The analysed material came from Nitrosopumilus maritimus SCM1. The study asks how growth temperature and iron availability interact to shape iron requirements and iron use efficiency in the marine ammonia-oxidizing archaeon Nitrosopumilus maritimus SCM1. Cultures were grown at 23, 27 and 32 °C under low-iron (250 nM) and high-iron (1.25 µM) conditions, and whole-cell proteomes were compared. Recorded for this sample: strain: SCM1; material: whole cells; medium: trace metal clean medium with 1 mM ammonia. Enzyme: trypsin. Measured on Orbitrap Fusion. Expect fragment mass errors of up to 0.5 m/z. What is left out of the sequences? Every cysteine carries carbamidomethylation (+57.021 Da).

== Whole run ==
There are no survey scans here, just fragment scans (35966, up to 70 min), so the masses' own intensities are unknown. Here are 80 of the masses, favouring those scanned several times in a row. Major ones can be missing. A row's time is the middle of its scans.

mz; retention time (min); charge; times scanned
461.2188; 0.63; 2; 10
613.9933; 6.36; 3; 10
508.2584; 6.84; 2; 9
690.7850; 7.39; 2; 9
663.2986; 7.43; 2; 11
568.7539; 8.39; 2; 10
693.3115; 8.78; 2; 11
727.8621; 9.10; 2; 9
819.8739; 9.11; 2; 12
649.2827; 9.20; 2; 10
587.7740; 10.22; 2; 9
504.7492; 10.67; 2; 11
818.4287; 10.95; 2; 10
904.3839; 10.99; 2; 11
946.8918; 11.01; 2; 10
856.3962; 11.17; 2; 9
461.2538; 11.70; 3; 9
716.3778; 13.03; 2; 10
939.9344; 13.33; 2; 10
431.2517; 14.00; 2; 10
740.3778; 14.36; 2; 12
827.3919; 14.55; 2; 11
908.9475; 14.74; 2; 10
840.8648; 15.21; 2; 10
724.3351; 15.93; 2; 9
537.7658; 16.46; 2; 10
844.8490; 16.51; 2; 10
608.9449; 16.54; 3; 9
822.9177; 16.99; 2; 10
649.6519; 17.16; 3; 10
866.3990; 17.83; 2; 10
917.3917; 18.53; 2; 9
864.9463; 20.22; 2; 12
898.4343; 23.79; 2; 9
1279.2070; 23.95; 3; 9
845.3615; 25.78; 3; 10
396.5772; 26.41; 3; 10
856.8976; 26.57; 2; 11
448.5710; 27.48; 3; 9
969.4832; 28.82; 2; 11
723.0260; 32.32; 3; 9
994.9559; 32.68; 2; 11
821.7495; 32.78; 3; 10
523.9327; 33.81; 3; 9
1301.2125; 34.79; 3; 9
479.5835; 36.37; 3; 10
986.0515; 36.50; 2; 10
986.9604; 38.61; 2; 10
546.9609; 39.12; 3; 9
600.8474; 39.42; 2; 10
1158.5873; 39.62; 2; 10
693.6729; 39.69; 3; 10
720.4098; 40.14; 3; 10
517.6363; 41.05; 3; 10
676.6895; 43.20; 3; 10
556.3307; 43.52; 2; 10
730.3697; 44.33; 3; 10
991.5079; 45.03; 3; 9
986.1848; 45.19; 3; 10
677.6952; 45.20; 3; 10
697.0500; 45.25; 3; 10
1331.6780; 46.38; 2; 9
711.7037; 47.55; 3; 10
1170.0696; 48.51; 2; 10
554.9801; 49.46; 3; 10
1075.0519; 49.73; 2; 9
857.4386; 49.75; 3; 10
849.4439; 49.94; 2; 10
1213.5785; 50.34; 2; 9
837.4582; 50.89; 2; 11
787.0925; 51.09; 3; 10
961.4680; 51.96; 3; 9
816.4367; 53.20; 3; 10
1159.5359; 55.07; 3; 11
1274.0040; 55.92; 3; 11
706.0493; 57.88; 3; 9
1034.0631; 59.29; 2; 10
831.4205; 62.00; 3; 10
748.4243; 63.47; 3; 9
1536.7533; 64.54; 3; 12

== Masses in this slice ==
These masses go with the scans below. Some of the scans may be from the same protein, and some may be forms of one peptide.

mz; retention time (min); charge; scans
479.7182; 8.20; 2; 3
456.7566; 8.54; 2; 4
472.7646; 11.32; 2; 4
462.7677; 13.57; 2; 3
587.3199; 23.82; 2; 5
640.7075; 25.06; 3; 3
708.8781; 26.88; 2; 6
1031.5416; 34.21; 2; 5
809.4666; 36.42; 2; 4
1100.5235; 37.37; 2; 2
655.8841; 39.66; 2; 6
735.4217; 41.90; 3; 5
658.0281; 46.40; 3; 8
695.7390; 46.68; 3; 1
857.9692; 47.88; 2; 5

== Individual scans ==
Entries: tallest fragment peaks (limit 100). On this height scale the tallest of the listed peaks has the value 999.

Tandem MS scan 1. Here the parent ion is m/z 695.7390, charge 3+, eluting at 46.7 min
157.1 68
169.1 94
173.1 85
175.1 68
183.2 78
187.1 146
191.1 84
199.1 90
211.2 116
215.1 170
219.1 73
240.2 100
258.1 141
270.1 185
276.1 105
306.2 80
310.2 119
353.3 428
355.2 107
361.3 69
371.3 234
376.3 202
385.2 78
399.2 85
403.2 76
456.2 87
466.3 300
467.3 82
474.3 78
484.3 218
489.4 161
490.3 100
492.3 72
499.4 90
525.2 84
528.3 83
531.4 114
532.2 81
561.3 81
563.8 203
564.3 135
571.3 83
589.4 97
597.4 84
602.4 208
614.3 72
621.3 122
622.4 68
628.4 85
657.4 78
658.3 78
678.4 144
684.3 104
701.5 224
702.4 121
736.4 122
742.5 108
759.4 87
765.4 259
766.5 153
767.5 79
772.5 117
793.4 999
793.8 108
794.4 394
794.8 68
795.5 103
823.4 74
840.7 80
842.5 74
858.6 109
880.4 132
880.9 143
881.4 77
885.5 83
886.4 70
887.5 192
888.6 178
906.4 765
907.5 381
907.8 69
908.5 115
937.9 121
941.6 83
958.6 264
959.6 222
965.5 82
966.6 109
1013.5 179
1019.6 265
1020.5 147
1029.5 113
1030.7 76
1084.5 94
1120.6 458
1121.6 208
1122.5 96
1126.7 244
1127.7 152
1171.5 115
Match: LTFQVIGVTPAADAVLITQK
Estimated probability: 99%
From: AAA family ATPase, CDC48 subfamily (Nmar_0101, A9A140)
Interpreted peaks:
y3 376.3
y4 489.4
y5 602.4
y6 701.5
y7 772.5
y8 887.5
y9 958.6
y10 1029.5
y11 1126.7
y11^2 563.8
y12^2 614.3
b2 215.1
b5 589.4
b7 759.4
b8 858.6
b13^2 657.4
b18^2 906.4
y2-NH3 258.1
b5-H2O 571.3
a2 187.1
b15^2 or b7-NH3 742.5
b9-H2O or y9-NH3 941.6
y10 isotope 1030.7

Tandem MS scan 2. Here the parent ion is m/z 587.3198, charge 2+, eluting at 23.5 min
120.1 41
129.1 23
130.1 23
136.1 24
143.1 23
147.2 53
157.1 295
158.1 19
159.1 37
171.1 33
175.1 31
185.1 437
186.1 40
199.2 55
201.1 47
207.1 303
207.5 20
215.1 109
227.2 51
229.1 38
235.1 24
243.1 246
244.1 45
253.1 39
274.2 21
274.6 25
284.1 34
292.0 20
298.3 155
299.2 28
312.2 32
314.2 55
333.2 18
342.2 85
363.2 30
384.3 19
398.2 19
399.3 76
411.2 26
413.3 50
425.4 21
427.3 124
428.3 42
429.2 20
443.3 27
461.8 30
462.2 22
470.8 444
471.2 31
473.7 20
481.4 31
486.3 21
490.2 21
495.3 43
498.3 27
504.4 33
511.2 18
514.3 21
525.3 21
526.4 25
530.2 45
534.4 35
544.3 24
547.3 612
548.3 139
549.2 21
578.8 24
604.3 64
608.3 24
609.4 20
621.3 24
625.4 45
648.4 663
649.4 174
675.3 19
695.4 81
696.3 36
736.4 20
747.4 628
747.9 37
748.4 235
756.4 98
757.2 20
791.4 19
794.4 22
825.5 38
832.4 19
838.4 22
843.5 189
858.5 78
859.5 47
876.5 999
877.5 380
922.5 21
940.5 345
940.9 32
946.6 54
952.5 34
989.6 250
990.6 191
Match: ALIEVTPSGMR
Estimated probability: 99%
From: AAA family ATPase, CDC48 subfamily (Nmar_0101, A9A140)
Interpreted peaks:
y3 363.2
y5 547.3
y6 648.4
y7 747.4
y8 876.5
y9 989.6
b2 185.1
b3 298.3
b4 427.3
b5 526.4
y5-NH3 530.2
y8-H2O 858.5
a4 399.3
a2 or y1-H2O 157.1
b4 isotope 428.3
y5 isotope 548.3
y6 isotope 649.4
y8 isotope 877.5
y9 isotope 990.6

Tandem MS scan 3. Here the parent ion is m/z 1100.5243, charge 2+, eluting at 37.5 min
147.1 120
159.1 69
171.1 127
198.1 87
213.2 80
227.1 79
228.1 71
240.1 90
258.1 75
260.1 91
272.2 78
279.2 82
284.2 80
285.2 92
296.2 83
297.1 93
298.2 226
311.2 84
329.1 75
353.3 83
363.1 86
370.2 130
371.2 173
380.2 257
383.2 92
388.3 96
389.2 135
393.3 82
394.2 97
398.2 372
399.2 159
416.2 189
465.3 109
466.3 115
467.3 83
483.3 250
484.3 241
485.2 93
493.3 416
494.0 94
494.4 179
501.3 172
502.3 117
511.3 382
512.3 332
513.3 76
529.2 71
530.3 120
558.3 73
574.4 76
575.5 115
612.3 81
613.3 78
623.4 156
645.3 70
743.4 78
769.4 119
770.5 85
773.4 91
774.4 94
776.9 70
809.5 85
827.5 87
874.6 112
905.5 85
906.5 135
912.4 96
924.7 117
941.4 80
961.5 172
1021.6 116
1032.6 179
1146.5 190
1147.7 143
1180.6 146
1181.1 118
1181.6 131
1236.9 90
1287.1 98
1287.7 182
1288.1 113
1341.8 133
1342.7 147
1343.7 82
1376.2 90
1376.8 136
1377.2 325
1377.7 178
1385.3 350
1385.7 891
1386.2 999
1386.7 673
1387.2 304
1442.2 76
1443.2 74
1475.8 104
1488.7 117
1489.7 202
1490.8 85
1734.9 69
Match: IDYDSMDTLNASTGDVIEIK
Estimated probability: 90%
From: AAA family ATPase, CDC48 subfamily (Nmar_0101, A9A140)
Interpreted peaks:
y1 147.1
y2 260.1
y3 389.2
y7 773.4
y8 874.6
y9 961.5
y10 1032.6
y11 1146.5
y14 1475.8
b8 941.4
y3-H2O 371.2
y13-H2O 1342.7
y11 isotope 1147.7
y13-H2O isotope 1343.7

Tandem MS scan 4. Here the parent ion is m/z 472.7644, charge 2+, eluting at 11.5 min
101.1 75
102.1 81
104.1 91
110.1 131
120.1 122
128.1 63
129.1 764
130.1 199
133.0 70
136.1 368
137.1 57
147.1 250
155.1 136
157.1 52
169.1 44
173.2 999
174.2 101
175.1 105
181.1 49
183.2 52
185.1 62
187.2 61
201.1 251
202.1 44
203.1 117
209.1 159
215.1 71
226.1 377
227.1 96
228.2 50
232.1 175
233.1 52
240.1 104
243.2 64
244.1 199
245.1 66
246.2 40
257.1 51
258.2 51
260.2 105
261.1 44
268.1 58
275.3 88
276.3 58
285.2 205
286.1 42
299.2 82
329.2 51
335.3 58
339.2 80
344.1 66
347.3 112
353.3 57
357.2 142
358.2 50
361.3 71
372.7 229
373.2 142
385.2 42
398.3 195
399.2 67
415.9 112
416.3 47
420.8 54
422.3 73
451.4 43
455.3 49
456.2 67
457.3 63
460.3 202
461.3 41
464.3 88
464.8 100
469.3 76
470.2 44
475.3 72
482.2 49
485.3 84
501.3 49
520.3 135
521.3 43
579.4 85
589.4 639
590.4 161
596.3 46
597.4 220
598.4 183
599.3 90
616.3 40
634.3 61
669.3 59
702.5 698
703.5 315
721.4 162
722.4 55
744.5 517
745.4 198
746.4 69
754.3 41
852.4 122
Match: TVFHIAEK
Estimated probability: 99%
From: AAA family ATPase, CDC48 subfamily (Nmar_0101, A9A140)
Interpreted peaks:
y1 147.1
y3 347.3
y4 460.3
y5 597.4
y5^2 299.2
y6 744.5
y6^2 372.7
b2 201.1
b4 485.3
b6 669.3
y1-H2O 129.1
y3-H2O 329.2
y5-H2O 579.4
b2-H2O 183.2
a2 173.2
immonium H 110.1
immonium F 120.1
y4 isotope 461.3
y6 isotope 745.4

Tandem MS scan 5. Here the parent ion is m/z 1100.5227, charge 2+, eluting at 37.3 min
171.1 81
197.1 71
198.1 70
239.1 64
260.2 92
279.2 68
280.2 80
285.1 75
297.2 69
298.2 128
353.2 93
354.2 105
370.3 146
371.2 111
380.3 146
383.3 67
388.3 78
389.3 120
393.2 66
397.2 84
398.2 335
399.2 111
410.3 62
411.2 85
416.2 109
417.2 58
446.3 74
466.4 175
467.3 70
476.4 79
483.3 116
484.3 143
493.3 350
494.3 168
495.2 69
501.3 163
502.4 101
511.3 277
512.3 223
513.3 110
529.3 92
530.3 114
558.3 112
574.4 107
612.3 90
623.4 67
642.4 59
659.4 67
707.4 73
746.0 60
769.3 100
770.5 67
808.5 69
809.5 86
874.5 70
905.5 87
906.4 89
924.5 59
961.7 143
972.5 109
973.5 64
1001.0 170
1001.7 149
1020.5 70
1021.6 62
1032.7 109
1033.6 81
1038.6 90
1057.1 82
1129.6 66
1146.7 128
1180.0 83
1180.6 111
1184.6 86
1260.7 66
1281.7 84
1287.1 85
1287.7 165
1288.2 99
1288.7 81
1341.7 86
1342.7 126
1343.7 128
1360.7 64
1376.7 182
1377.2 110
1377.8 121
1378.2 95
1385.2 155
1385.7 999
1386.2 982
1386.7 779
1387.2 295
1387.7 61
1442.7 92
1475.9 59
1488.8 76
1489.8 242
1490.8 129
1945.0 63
The same precursor as scan 3 and at about the same time. Recurring here: scan 3's y2, y3, y8, y9, y10, y11 and y14.
Match: IDYDSMDTLNASTGDVIEIK
Estimated probability: 90%
From: AAA family ATPase, CDC48 subfamily (Nmar_0101, A9A140)
Interpreted peaks:
y2 260.2
y3 389.3
y8 874.5
y9 961.7
y10 1032.7
y11 1146.7
y13 1360.7
y14 1475.9
y4-H2O 484.3
y11-NH3 1129.6
y13-H2O 1342.7
y13-NH3 1343.7
b6-H2O 707.4
y10 isotope 1033.6

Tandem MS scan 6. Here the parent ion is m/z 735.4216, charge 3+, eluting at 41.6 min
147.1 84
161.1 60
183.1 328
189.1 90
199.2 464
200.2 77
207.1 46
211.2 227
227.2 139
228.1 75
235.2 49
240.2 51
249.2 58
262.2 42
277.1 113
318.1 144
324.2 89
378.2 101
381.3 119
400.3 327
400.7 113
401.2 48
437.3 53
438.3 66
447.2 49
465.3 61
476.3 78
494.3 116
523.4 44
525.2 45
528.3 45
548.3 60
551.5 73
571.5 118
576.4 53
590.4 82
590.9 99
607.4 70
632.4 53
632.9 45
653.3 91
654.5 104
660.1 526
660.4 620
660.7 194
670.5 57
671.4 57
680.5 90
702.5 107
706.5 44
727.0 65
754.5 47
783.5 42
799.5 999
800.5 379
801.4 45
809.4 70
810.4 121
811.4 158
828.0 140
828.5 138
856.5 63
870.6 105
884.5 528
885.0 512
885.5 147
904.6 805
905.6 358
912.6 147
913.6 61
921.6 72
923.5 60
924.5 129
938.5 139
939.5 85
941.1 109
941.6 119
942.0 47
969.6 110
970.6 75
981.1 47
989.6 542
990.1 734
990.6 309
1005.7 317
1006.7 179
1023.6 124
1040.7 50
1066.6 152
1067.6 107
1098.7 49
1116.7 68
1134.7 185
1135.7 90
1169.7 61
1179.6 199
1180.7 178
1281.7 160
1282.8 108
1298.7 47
Match: LLPILNLEEEKIPPETLDK
Estimated probability: 99%
From: AAA family ATPase, CDC48 subfamily (Nmar_0101, A9A140)
Interpreted peaks:
y1 147.1
y2 262.2
y4 476.3
y6 702.5
y7 799.5
y7^2 400.3
y8 912.6
y9 1040.7
y10 1169.7
y11 1298.7
y14^2 828.0
y15^2 884.5
y16^2 941.1
y17^2 989.6
y17^3 660.4
b2 227.2
b3 324.2
b4 437.3
y9-NH3 1023.6
a2 199.2
y8 isotope 913.6

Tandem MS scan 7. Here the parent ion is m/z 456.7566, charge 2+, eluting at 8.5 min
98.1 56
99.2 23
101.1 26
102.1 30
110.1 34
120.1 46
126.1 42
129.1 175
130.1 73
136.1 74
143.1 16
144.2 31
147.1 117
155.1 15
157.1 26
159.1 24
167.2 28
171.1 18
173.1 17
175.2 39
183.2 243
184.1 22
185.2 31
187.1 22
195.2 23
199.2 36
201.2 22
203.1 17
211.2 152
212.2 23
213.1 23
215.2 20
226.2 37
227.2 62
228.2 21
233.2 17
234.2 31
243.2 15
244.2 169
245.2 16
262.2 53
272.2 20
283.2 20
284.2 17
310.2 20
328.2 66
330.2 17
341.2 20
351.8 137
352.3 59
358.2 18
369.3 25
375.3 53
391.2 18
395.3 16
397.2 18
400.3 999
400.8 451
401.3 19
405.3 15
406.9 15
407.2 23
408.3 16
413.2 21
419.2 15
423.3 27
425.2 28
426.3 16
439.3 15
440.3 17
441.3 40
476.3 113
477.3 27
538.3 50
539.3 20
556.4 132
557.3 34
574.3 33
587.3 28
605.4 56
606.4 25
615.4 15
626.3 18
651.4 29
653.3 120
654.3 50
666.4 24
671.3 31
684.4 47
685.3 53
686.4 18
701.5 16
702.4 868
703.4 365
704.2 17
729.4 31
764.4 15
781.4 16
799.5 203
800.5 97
Relative to scan 6, this peptide measures about 1291.74 Da lighter. Shared peaks include scan 6's y1, y2, y4, y6, y7 and y7^2.
Match: IPPETLDK
Estimated probability: 99%
From: AAA family ATPase, CDC48 subfamily (Nmar_0101, A9A140)
Interpreted peaks:
y1 147.1
y2 262.2
y3 375.3
y4 476.3
y5 605.4
y6 702.4
y6^2 351.8
y7 799.5
y7^2 400.3
b2 211.2
b5 538.3
b6 651.4
y1-H2O 129.1
y2-H2O 244.2
y5-H2O 587.3
y6-H2O 684.4
y6-NH3 685.3
a2 183.2
y4 isotope 477.3
b5 isotope 539.3
y5 isotope 606.4
y6-NH3 isotope 686.4
y6 isotope 703.4
y7 isotope 800.5

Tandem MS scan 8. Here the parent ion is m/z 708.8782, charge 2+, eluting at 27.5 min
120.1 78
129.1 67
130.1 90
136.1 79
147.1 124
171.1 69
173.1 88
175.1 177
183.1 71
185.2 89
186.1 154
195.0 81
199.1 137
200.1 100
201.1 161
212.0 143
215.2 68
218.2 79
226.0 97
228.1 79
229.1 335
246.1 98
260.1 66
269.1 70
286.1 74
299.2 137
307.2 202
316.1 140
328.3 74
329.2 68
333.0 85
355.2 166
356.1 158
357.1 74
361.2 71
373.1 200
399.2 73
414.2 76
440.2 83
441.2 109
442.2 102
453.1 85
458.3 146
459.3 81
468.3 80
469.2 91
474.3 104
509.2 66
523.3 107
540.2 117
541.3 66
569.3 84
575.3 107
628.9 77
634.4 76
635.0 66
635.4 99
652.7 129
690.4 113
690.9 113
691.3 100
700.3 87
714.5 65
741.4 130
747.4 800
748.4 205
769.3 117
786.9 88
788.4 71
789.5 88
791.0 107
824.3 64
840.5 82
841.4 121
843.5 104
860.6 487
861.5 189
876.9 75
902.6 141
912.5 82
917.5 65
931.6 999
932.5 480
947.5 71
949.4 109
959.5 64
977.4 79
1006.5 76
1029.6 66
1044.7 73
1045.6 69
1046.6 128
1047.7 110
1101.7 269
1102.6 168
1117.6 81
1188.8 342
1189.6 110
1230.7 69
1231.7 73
Match: NNSGIAIGDTISVR
Estimated probability: 99%
From: AAA family ATPase, CDC48 subfamily (Nmar_0101, A9A140)
Interpreted peaks:
y1 175.1
y3 361.2
y4 474.3
y5 575.3
y6 690.4
y7 747.4
y8 860.6
y9 931.6
y10 1044.7
y11 1101.7
y12 1188.8
b2 229.1
b3 316.1
b4 373.1
y8-NH3 843.5
b3-NH3 299.2
b4-H2O 355.2
b5-H2O 468.3
b5-NH3 469.2
b6-NH3 540.2
a2 201.1
a5 458.3
y7 isotope 748.4
y8 isotope 861.5
y9 isotope 932.5
y11 isotope 1102.6
y12 isotope 1189.6

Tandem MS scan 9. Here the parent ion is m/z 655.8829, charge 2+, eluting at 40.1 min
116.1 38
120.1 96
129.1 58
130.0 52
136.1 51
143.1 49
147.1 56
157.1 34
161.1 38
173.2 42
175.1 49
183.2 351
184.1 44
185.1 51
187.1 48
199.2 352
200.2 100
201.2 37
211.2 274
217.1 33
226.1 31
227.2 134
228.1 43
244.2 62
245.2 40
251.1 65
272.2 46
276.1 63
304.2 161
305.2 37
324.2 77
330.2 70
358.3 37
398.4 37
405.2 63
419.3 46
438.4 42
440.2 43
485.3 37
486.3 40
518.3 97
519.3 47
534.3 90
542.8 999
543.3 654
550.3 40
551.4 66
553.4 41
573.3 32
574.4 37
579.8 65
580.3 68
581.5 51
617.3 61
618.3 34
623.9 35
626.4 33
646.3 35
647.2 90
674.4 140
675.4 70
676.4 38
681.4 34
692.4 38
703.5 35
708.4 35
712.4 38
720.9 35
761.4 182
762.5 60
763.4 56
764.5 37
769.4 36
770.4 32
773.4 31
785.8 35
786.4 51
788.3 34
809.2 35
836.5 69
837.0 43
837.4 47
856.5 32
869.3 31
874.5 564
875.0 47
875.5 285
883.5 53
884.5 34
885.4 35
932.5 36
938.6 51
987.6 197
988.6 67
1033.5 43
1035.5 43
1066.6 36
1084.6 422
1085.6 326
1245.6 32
Compared with scan 6, the neutral mass is about 893.49 Da lighter. Shared peaks include scan 6's b2, b3 and y1. Shifted by that mass, divided by the ion's charge: that scan's y10 to 276.1 (y2 here), y11 to 405.2 (y3 here), y17^2 to 542.8 (y9^2 here).
Match: LLPILNLEEEK
Estimated probability: 99%
From: AAA family ATPase, CDC48 subfamily (Nmar_0101, A9A140)
Interpreted peaks:
y1 147.1
y2 276.1
y3 405.2
y4 534.3
y6 761.4
y7 874.5
y8 987.6
y9 1084.6
y9^2 542.8
b2 227.2
b3 324.2
y1-H2O 129.1
y7-H2O 856.5
y9-H2O 1066.6
b4-H2O 419.3
a2 199.2
y6 isotope 762.5
y8 isotope 988.6
y9 isotope 1085.6

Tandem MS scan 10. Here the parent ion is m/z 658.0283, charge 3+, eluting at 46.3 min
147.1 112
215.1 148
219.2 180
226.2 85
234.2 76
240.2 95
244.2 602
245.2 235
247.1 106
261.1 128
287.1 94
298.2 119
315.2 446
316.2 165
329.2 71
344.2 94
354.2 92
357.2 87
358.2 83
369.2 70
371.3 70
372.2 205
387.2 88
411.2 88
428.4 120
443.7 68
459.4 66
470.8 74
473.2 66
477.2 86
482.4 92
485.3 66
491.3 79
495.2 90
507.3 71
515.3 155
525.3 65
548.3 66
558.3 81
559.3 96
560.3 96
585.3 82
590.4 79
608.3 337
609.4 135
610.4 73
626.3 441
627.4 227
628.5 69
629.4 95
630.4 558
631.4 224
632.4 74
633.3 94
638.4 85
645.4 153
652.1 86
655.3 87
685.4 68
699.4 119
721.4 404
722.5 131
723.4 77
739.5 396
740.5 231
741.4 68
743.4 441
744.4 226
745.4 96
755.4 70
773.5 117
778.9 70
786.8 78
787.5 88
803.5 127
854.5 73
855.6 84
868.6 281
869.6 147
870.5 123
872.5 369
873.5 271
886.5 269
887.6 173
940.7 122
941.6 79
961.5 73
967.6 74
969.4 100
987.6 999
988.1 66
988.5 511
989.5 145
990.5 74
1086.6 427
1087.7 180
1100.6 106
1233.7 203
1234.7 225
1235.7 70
Match: EKAPSIIFVDEIDSIAPK
Estimated probability: 99%
From: AAA family ATPase, CDC48 subfamily (Nmar_0101, A9A140)
Interpreted peaks:
y1 147.1
y2 244.2
y3 315.2
y4 428.4
y5 515.3
y6 630.4
y7 743.4
y7^2 372.2
y8 872.5
y9 987.6
y10 1086.6
y11 1233.7
b3 329.2
b6 626.3
b7 739.5
b8 886.5
b8^2 443.7
b10 1100.6
y2-H2O 226.2
y3-NH3 298.2
y8-H2O 854.5
b2-H2O 240.2
b8-H2O 868.6
b9-H2O 967.6
b6-H2O or y11-H2O^2 608.3
b7-H2O or y13-H2O^2 721.4
precursor-H2O^3 652.1
b6 isotope 627.4
y6 isotope 631.4
b7 isotope 740.5
y7 isotope 744.4
b8-H2O isotope 869.6
b8 isotope 887.6
y10 isotope 1087.7

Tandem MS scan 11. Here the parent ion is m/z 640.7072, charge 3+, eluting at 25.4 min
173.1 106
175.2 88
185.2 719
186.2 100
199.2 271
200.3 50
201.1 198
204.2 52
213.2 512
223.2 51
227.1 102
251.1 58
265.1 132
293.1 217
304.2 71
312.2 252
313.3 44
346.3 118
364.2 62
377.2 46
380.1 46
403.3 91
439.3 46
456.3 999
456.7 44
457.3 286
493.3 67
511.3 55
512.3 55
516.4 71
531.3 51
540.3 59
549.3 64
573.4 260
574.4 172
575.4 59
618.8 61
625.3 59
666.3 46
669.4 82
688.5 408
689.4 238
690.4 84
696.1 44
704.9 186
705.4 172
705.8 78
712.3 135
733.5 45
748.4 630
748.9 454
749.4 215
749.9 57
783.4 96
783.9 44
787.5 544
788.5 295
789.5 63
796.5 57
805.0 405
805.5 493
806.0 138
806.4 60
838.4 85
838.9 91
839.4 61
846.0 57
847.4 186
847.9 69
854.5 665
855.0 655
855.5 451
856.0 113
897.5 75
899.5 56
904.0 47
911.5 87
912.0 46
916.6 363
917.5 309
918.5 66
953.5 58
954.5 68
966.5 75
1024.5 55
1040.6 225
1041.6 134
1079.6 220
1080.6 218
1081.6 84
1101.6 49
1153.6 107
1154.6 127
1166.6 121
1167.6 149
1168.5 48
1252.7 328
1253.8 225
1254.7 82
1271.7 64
Match: VIVISATNRPNAIDPALR
Estimated probability: 99%
From: AAA family ATPase, CDC48 subfamily (Nmar_0101, A9A140)
Interpreted peaks:
y1 175.2
y4 456.3
y9 966.5
y12^2 669.4
y13^2 704.9
y14^2 748.4
y15^2 805.0
y16^2 854.5
y17^2 911.5
b2 213.2
b3 312.2
b9 954.5
y4-NH3 439.3
a2 185.2

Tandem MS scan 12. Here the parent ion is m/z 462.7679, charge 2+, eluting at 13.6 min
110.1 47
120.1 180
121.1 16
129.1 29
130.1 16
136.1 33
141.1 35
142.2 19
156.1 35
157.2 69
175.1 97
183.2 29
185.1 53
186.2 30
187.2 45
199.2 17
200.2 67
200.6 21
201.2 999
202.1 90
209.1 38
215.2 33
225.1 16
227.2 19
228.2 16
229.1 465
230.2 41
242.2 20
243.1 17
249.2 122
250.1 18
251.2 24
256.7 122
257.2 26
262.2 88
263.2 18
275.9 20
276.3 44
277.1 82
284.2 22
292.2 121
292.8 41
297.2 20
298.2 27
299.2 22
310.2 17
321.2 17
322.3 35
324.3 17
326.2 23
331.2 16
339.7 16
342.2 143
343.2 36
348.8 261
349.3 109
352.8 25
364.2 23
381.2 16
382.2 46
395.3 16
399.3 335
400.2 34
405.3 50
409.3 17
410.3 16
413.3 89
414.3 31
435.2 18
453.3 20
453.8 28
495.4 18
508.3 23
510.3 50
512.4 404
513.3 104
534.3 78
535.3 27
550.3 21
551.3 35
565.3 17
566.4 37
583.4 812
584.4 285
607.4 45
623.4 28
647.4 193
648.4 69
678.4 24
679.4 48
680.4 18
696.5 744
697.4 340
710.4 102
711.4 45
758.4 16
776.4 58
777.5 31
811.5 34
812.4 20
Match: DILAIHSR
Estimated probability: 99%
From: AAA family ATPase, CDC48 subfamily (Nmar_0101, A9A140)
Interpreted peaks:
y1 175.1
y2 262.2
y3 399.3
y4 512.4
y4^2 256.7
y5 583.4
y5^2 292.2
y6 696.5
y6^2 348.8
b2 229.1
b3 342.2
b4 413.3
y1-H2O 157.2
y3-NH3 382.2
y5-NH3 566.4
y6-NH3 679.4
a2 201.2
immonium H 110.1
y3 isotope 400.2
b4 isotope 414.3
y4 isotope 513.3
y5 isotope 584.4
y6-NH3 isotope 680.4
y6 isotope 697.4

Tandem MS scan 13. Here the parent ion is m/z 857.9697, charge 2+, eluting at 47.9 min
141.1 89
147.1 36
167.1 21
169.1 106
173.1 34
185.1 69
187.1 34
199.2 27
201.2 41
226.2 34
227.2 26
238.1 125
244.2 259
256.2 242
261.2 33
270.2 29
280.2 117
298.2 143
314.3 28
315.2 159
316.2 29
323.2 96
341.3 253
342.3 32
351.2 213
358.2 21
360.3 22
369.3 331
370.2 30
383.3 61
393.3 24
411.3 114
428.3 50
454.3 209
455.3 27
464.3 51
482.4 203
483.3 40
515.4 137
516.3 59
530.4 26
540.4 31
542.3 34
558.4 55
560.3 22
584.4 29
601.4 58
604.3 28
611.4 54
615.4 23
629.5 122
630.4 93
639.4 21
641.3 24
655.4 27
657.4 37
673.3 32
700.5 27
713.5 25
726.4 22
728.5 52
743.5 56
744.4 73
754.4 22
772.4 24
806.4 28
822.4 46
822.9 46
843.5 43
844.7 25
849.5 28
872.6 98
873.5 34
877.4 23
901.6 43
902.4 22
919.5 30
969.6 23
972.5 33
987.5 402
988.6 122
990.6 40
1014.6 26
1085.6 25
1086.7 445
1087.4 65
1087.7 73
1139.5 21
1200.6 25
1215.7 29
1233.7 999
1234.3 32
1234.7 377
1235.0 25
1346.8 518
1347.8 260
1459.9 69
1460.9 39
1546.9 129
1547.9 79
Relative to scan 10, the neutral mass is about 257.14 Da lighter. Recurring here: that scan's y4, y5, y6, y7, y8, y9, y10 and y11. Shifted by that mass: scan 10's b6 to 369.3 (b4 here), b7 to 482.4 (b5 here), b8 to 629.5 (b6 here), b10 to 843.5 (b8 here).
Match: APSIIFVDEIDSIAPK
Estimated probability: 99%
From: AAA family ATPase, CDC48 subfamily (Nmar_0101, A9A140)
Interpreted peaks:
y1 147.1
y2 244.2
y3 315.2
y4 428.3
y5 515.4
y6 630.4
y7 743.5
y8 872.6
y9 987.5
y10 1086.7
y11 1233.7
y12 1346.8
y13 1459.9
y14 1546.9
b2 169.1
b3 256.2
b4 369.3
b5 482.4
b6 629.5
b7 728.5
b8 843.5
b9 972.5
b10 1085.6
b11 1200.6
y2-H2O 226.2
y3-NH3 298.2
y4-NH3 411.3
y7-NH3 726.4
y9-H2O 969.6
y11-H2O 1215.7
b3-H2O 238.1
b4-H2O 351.2
b5-H2O 464.3
b6-H2O 611.4
a2 141.1
a4 341.3
a5 454.3
a6 601.4
a7 700.5
b4 isotope 370.2
b5 isotope 483.3
y5 isotope 516.3
b8 isotope 844.7
y8 isotope 873.5
y9 isotope 988.6
y12 isotope 1347.8
y13 isotope 1460.9
y14 isotope 1547.9

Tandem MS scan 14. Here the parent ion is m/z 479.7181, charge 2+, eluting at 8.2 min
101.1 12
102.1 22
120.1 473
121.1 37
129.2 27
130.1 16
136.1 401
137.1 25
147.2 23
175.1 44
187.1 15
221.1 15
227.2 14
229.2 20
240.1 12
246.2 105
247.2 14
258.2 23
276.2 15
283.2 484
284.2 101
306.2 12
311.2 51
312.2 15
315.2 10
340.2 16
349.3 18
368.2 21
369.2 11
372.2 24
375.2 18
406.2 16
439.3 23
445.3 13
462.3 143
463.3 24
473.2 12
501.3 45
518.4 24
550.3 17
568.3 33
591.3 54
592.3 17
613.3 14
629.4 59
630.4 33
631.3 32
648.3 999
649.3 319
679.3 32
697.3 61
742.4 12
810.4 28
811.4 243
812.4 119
Match: FYGESEAR
Estimated probability: 99%
From: AAA family ATPase, CDC48 subfamily (Nmar_0101, A9A140)
Interpreted peaks:
y1 175.1
y2 246.2
y4 462.3
y5 591.3
y6 648.3
y7 811.4
b2 311.2
b3 368.2
y2-NH3 229.2
a2 283.2
immonium Y 136.1
y4 isotope 463.3
y5 isotope 592.3
y6 isotope 649.3
y7 isotope 812.4

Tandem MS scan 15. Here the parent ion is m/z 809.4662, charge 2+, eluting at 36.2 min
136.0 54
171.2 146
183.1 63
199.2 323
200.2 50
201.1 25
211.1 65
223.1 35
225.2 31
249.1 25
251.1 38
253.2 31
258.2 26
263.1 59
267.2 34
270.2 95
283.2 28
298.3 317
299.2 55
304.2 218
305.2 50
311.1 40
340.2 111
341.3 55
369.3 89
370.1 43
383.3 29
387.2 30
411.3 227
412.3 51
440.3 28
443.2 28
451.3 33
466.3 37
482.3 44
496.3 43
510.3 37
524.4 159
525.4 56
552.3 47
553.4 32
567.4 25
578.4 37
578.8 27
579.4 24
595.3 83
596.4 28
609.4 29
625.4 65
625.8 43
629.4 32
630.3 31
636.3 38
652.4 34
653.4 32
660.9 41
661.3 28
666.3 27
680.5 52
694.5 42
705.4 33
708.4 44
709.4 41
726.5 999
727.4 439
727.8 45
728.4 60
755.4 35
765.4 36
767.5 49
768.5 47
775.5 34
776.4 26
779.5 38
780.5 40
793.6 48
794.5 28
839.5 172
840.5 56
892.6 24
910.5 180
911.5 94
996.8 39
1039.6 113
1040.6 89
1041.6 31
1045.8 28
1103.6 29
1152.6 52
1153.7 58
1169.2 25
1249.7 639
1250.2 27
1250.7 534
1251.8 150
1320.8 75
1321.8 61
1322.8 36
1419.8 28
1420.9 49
Match: VVVAPLEAIPPIDER
Estimated probability: 99%
From: AAA family ATPase, CDC48 subfamily (Nmar_0101, A9A140)
Interpreted peaks:
y2 304.2
y5 629.4
y6 726.5
y7 839.5
y8 910.5
y9 1039.6
y10 1152.6
y11 1249.7
y12 1320.8
y13 1419.8
b2 199.2
b3 298.3
b4 369.3
b5 466.3
b6 579.4
b8 779.5
y7-H2O^2 411.3
a2 171.2
a3 270.2
a7 680.5
y6 isotope 727.4
y7 isotope 840.5
y8 isotope 911.5
y9 isotope 1040.6
y12 isotope 1321.8

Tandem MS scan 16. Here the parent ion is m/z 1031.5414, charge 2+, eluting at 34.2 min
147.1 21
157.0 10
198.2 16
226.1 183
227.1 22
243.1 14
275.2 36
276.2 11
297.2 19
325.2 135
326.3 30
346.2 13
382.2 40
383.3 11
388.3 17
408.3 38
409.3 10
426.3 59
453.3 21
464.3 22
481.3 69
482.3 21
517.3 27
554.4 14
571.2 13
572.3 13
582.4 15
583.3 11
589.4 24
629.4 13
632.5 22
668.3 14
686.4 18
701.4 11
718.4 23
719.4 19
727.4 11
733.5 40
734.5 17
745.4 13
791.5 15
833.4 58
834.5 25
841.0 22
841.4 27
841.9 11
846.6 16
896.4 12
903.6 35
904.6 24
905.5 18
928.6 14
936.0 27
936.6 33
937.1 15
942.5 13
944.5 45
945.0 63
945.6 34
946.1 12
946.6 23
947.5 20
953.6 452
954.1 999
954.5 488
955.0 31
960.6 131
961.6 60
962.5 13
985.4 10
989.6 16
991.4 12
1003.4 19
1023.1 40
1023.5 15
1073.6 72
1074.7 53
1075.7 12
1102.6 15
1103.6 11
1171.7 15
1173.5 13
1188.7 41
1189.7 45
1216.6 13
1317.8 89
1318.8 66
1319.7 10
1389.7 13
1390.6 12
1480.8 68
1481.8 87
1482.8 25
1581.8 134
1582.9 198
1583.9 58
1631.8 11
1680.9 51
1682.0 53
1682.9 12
Match: GVPQVTYEDIGGLTDEIKK
Estimated probability: 99%
From: AAA family ATPase, CDC48 subfamily (Nmar_0101, A9A140)
Interpreted peaks:
y1 147.1
y2 275.2
y4 517.3
y5 632.5
y6 733.5
y8 903.6
y9 960.6
y10 1073.6
y11 1188.7
y12 1317.8
y13 1480.8
y14 1581.8
y15 1680.9
y15^2 841.0
y17^2 953.6
b4 382.2
b5 481.3
b10 1102.6
y17-H2O^2 944.5
b5-NH3 464.3
a3 226.1
a5 453.3
b4 isotope 383.3
b5 isotope 482.3
y6 isotope 734.5
y8 isotope 904.6
b10 isotope 1103.6
y12 isotope 1318.8
y15 isotope 1682.0

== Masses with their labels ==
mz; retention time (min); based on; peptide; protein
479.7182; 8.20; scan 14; FYGESEAR; AAA family ATPase, CDC48 subfamily (A9A140)
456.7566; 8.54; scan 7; IPPETLDK; AAA family ATPase, CDC48 subfamily (A9A140)
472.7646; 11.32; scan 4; TVFHIAEK; AAA family ATPase, CDC48 subfamily (A9A140)
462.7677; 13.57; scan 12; DILAIHSR; AAA family ATPase, CDC48 subfamily (A9A140)
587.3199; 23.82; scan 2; ALIEVTPSGMR; AAA family ATPase, CDC48 subfamily (A9A140)
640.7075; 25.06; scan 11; VIVISATNRPNAIDPALR; AAA family ATPase, CDC48 subfamily (A9A140)
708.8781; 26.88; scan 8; NNSGIAIGDTISVR; AAA family ATPase, CDC48 subfamily (A9A140)
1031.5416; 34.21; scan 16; GVPQVTYEDIGGLTDEIKK; AAA family ATPase, CDC48 subfamily (A9A140)
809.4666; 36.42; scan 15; VVVAPLEAIPPIDER; AAA family ATPase, CDC48 subfamily (A9A140)
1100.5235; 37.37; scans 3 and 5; IDYDSMDTLNASTGDVIEIK; AAA family ATPase, CDC48 subfamily (A9A140)
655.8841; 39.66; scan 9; LLPILNLEEEK; AAA family ATPase, CDC48 subfamily (A9A140)
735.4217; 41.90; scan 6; LLPILNLEEEKIPPETLDK; AAA family ATPase, CDC48 subfamily (A9A140)
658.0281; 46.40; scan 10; EKAPSIIFVDEIDSIAPK; AAA family ATPase, CDC48 subfamily (A9A140)
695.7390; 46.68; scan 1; LTFQVIGVTPAADAVLITQK; AAA family ATPase, CDC48 subfamily (A9A140)
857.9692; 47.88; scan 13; APSIIFVDEIDSIAPK; AAA family ATPase, CDC48 subfamily (A9A140)

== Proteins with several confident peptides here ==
- Scans 1, 2, 3, 4, 5, 6, 7, 8, 9, 10, 11, 12, 13, 14, 15 and 16: 15 peptides of AAA family ATPase, CDC48 subfamily (Nmar_0101, A9A140). These scans cover residues 25-44, 74-87, 97-111, 137-164, 170-188, 251-258, 268-285, 314-331, 352-359, 399-417 and 428-438 of its 722 residues.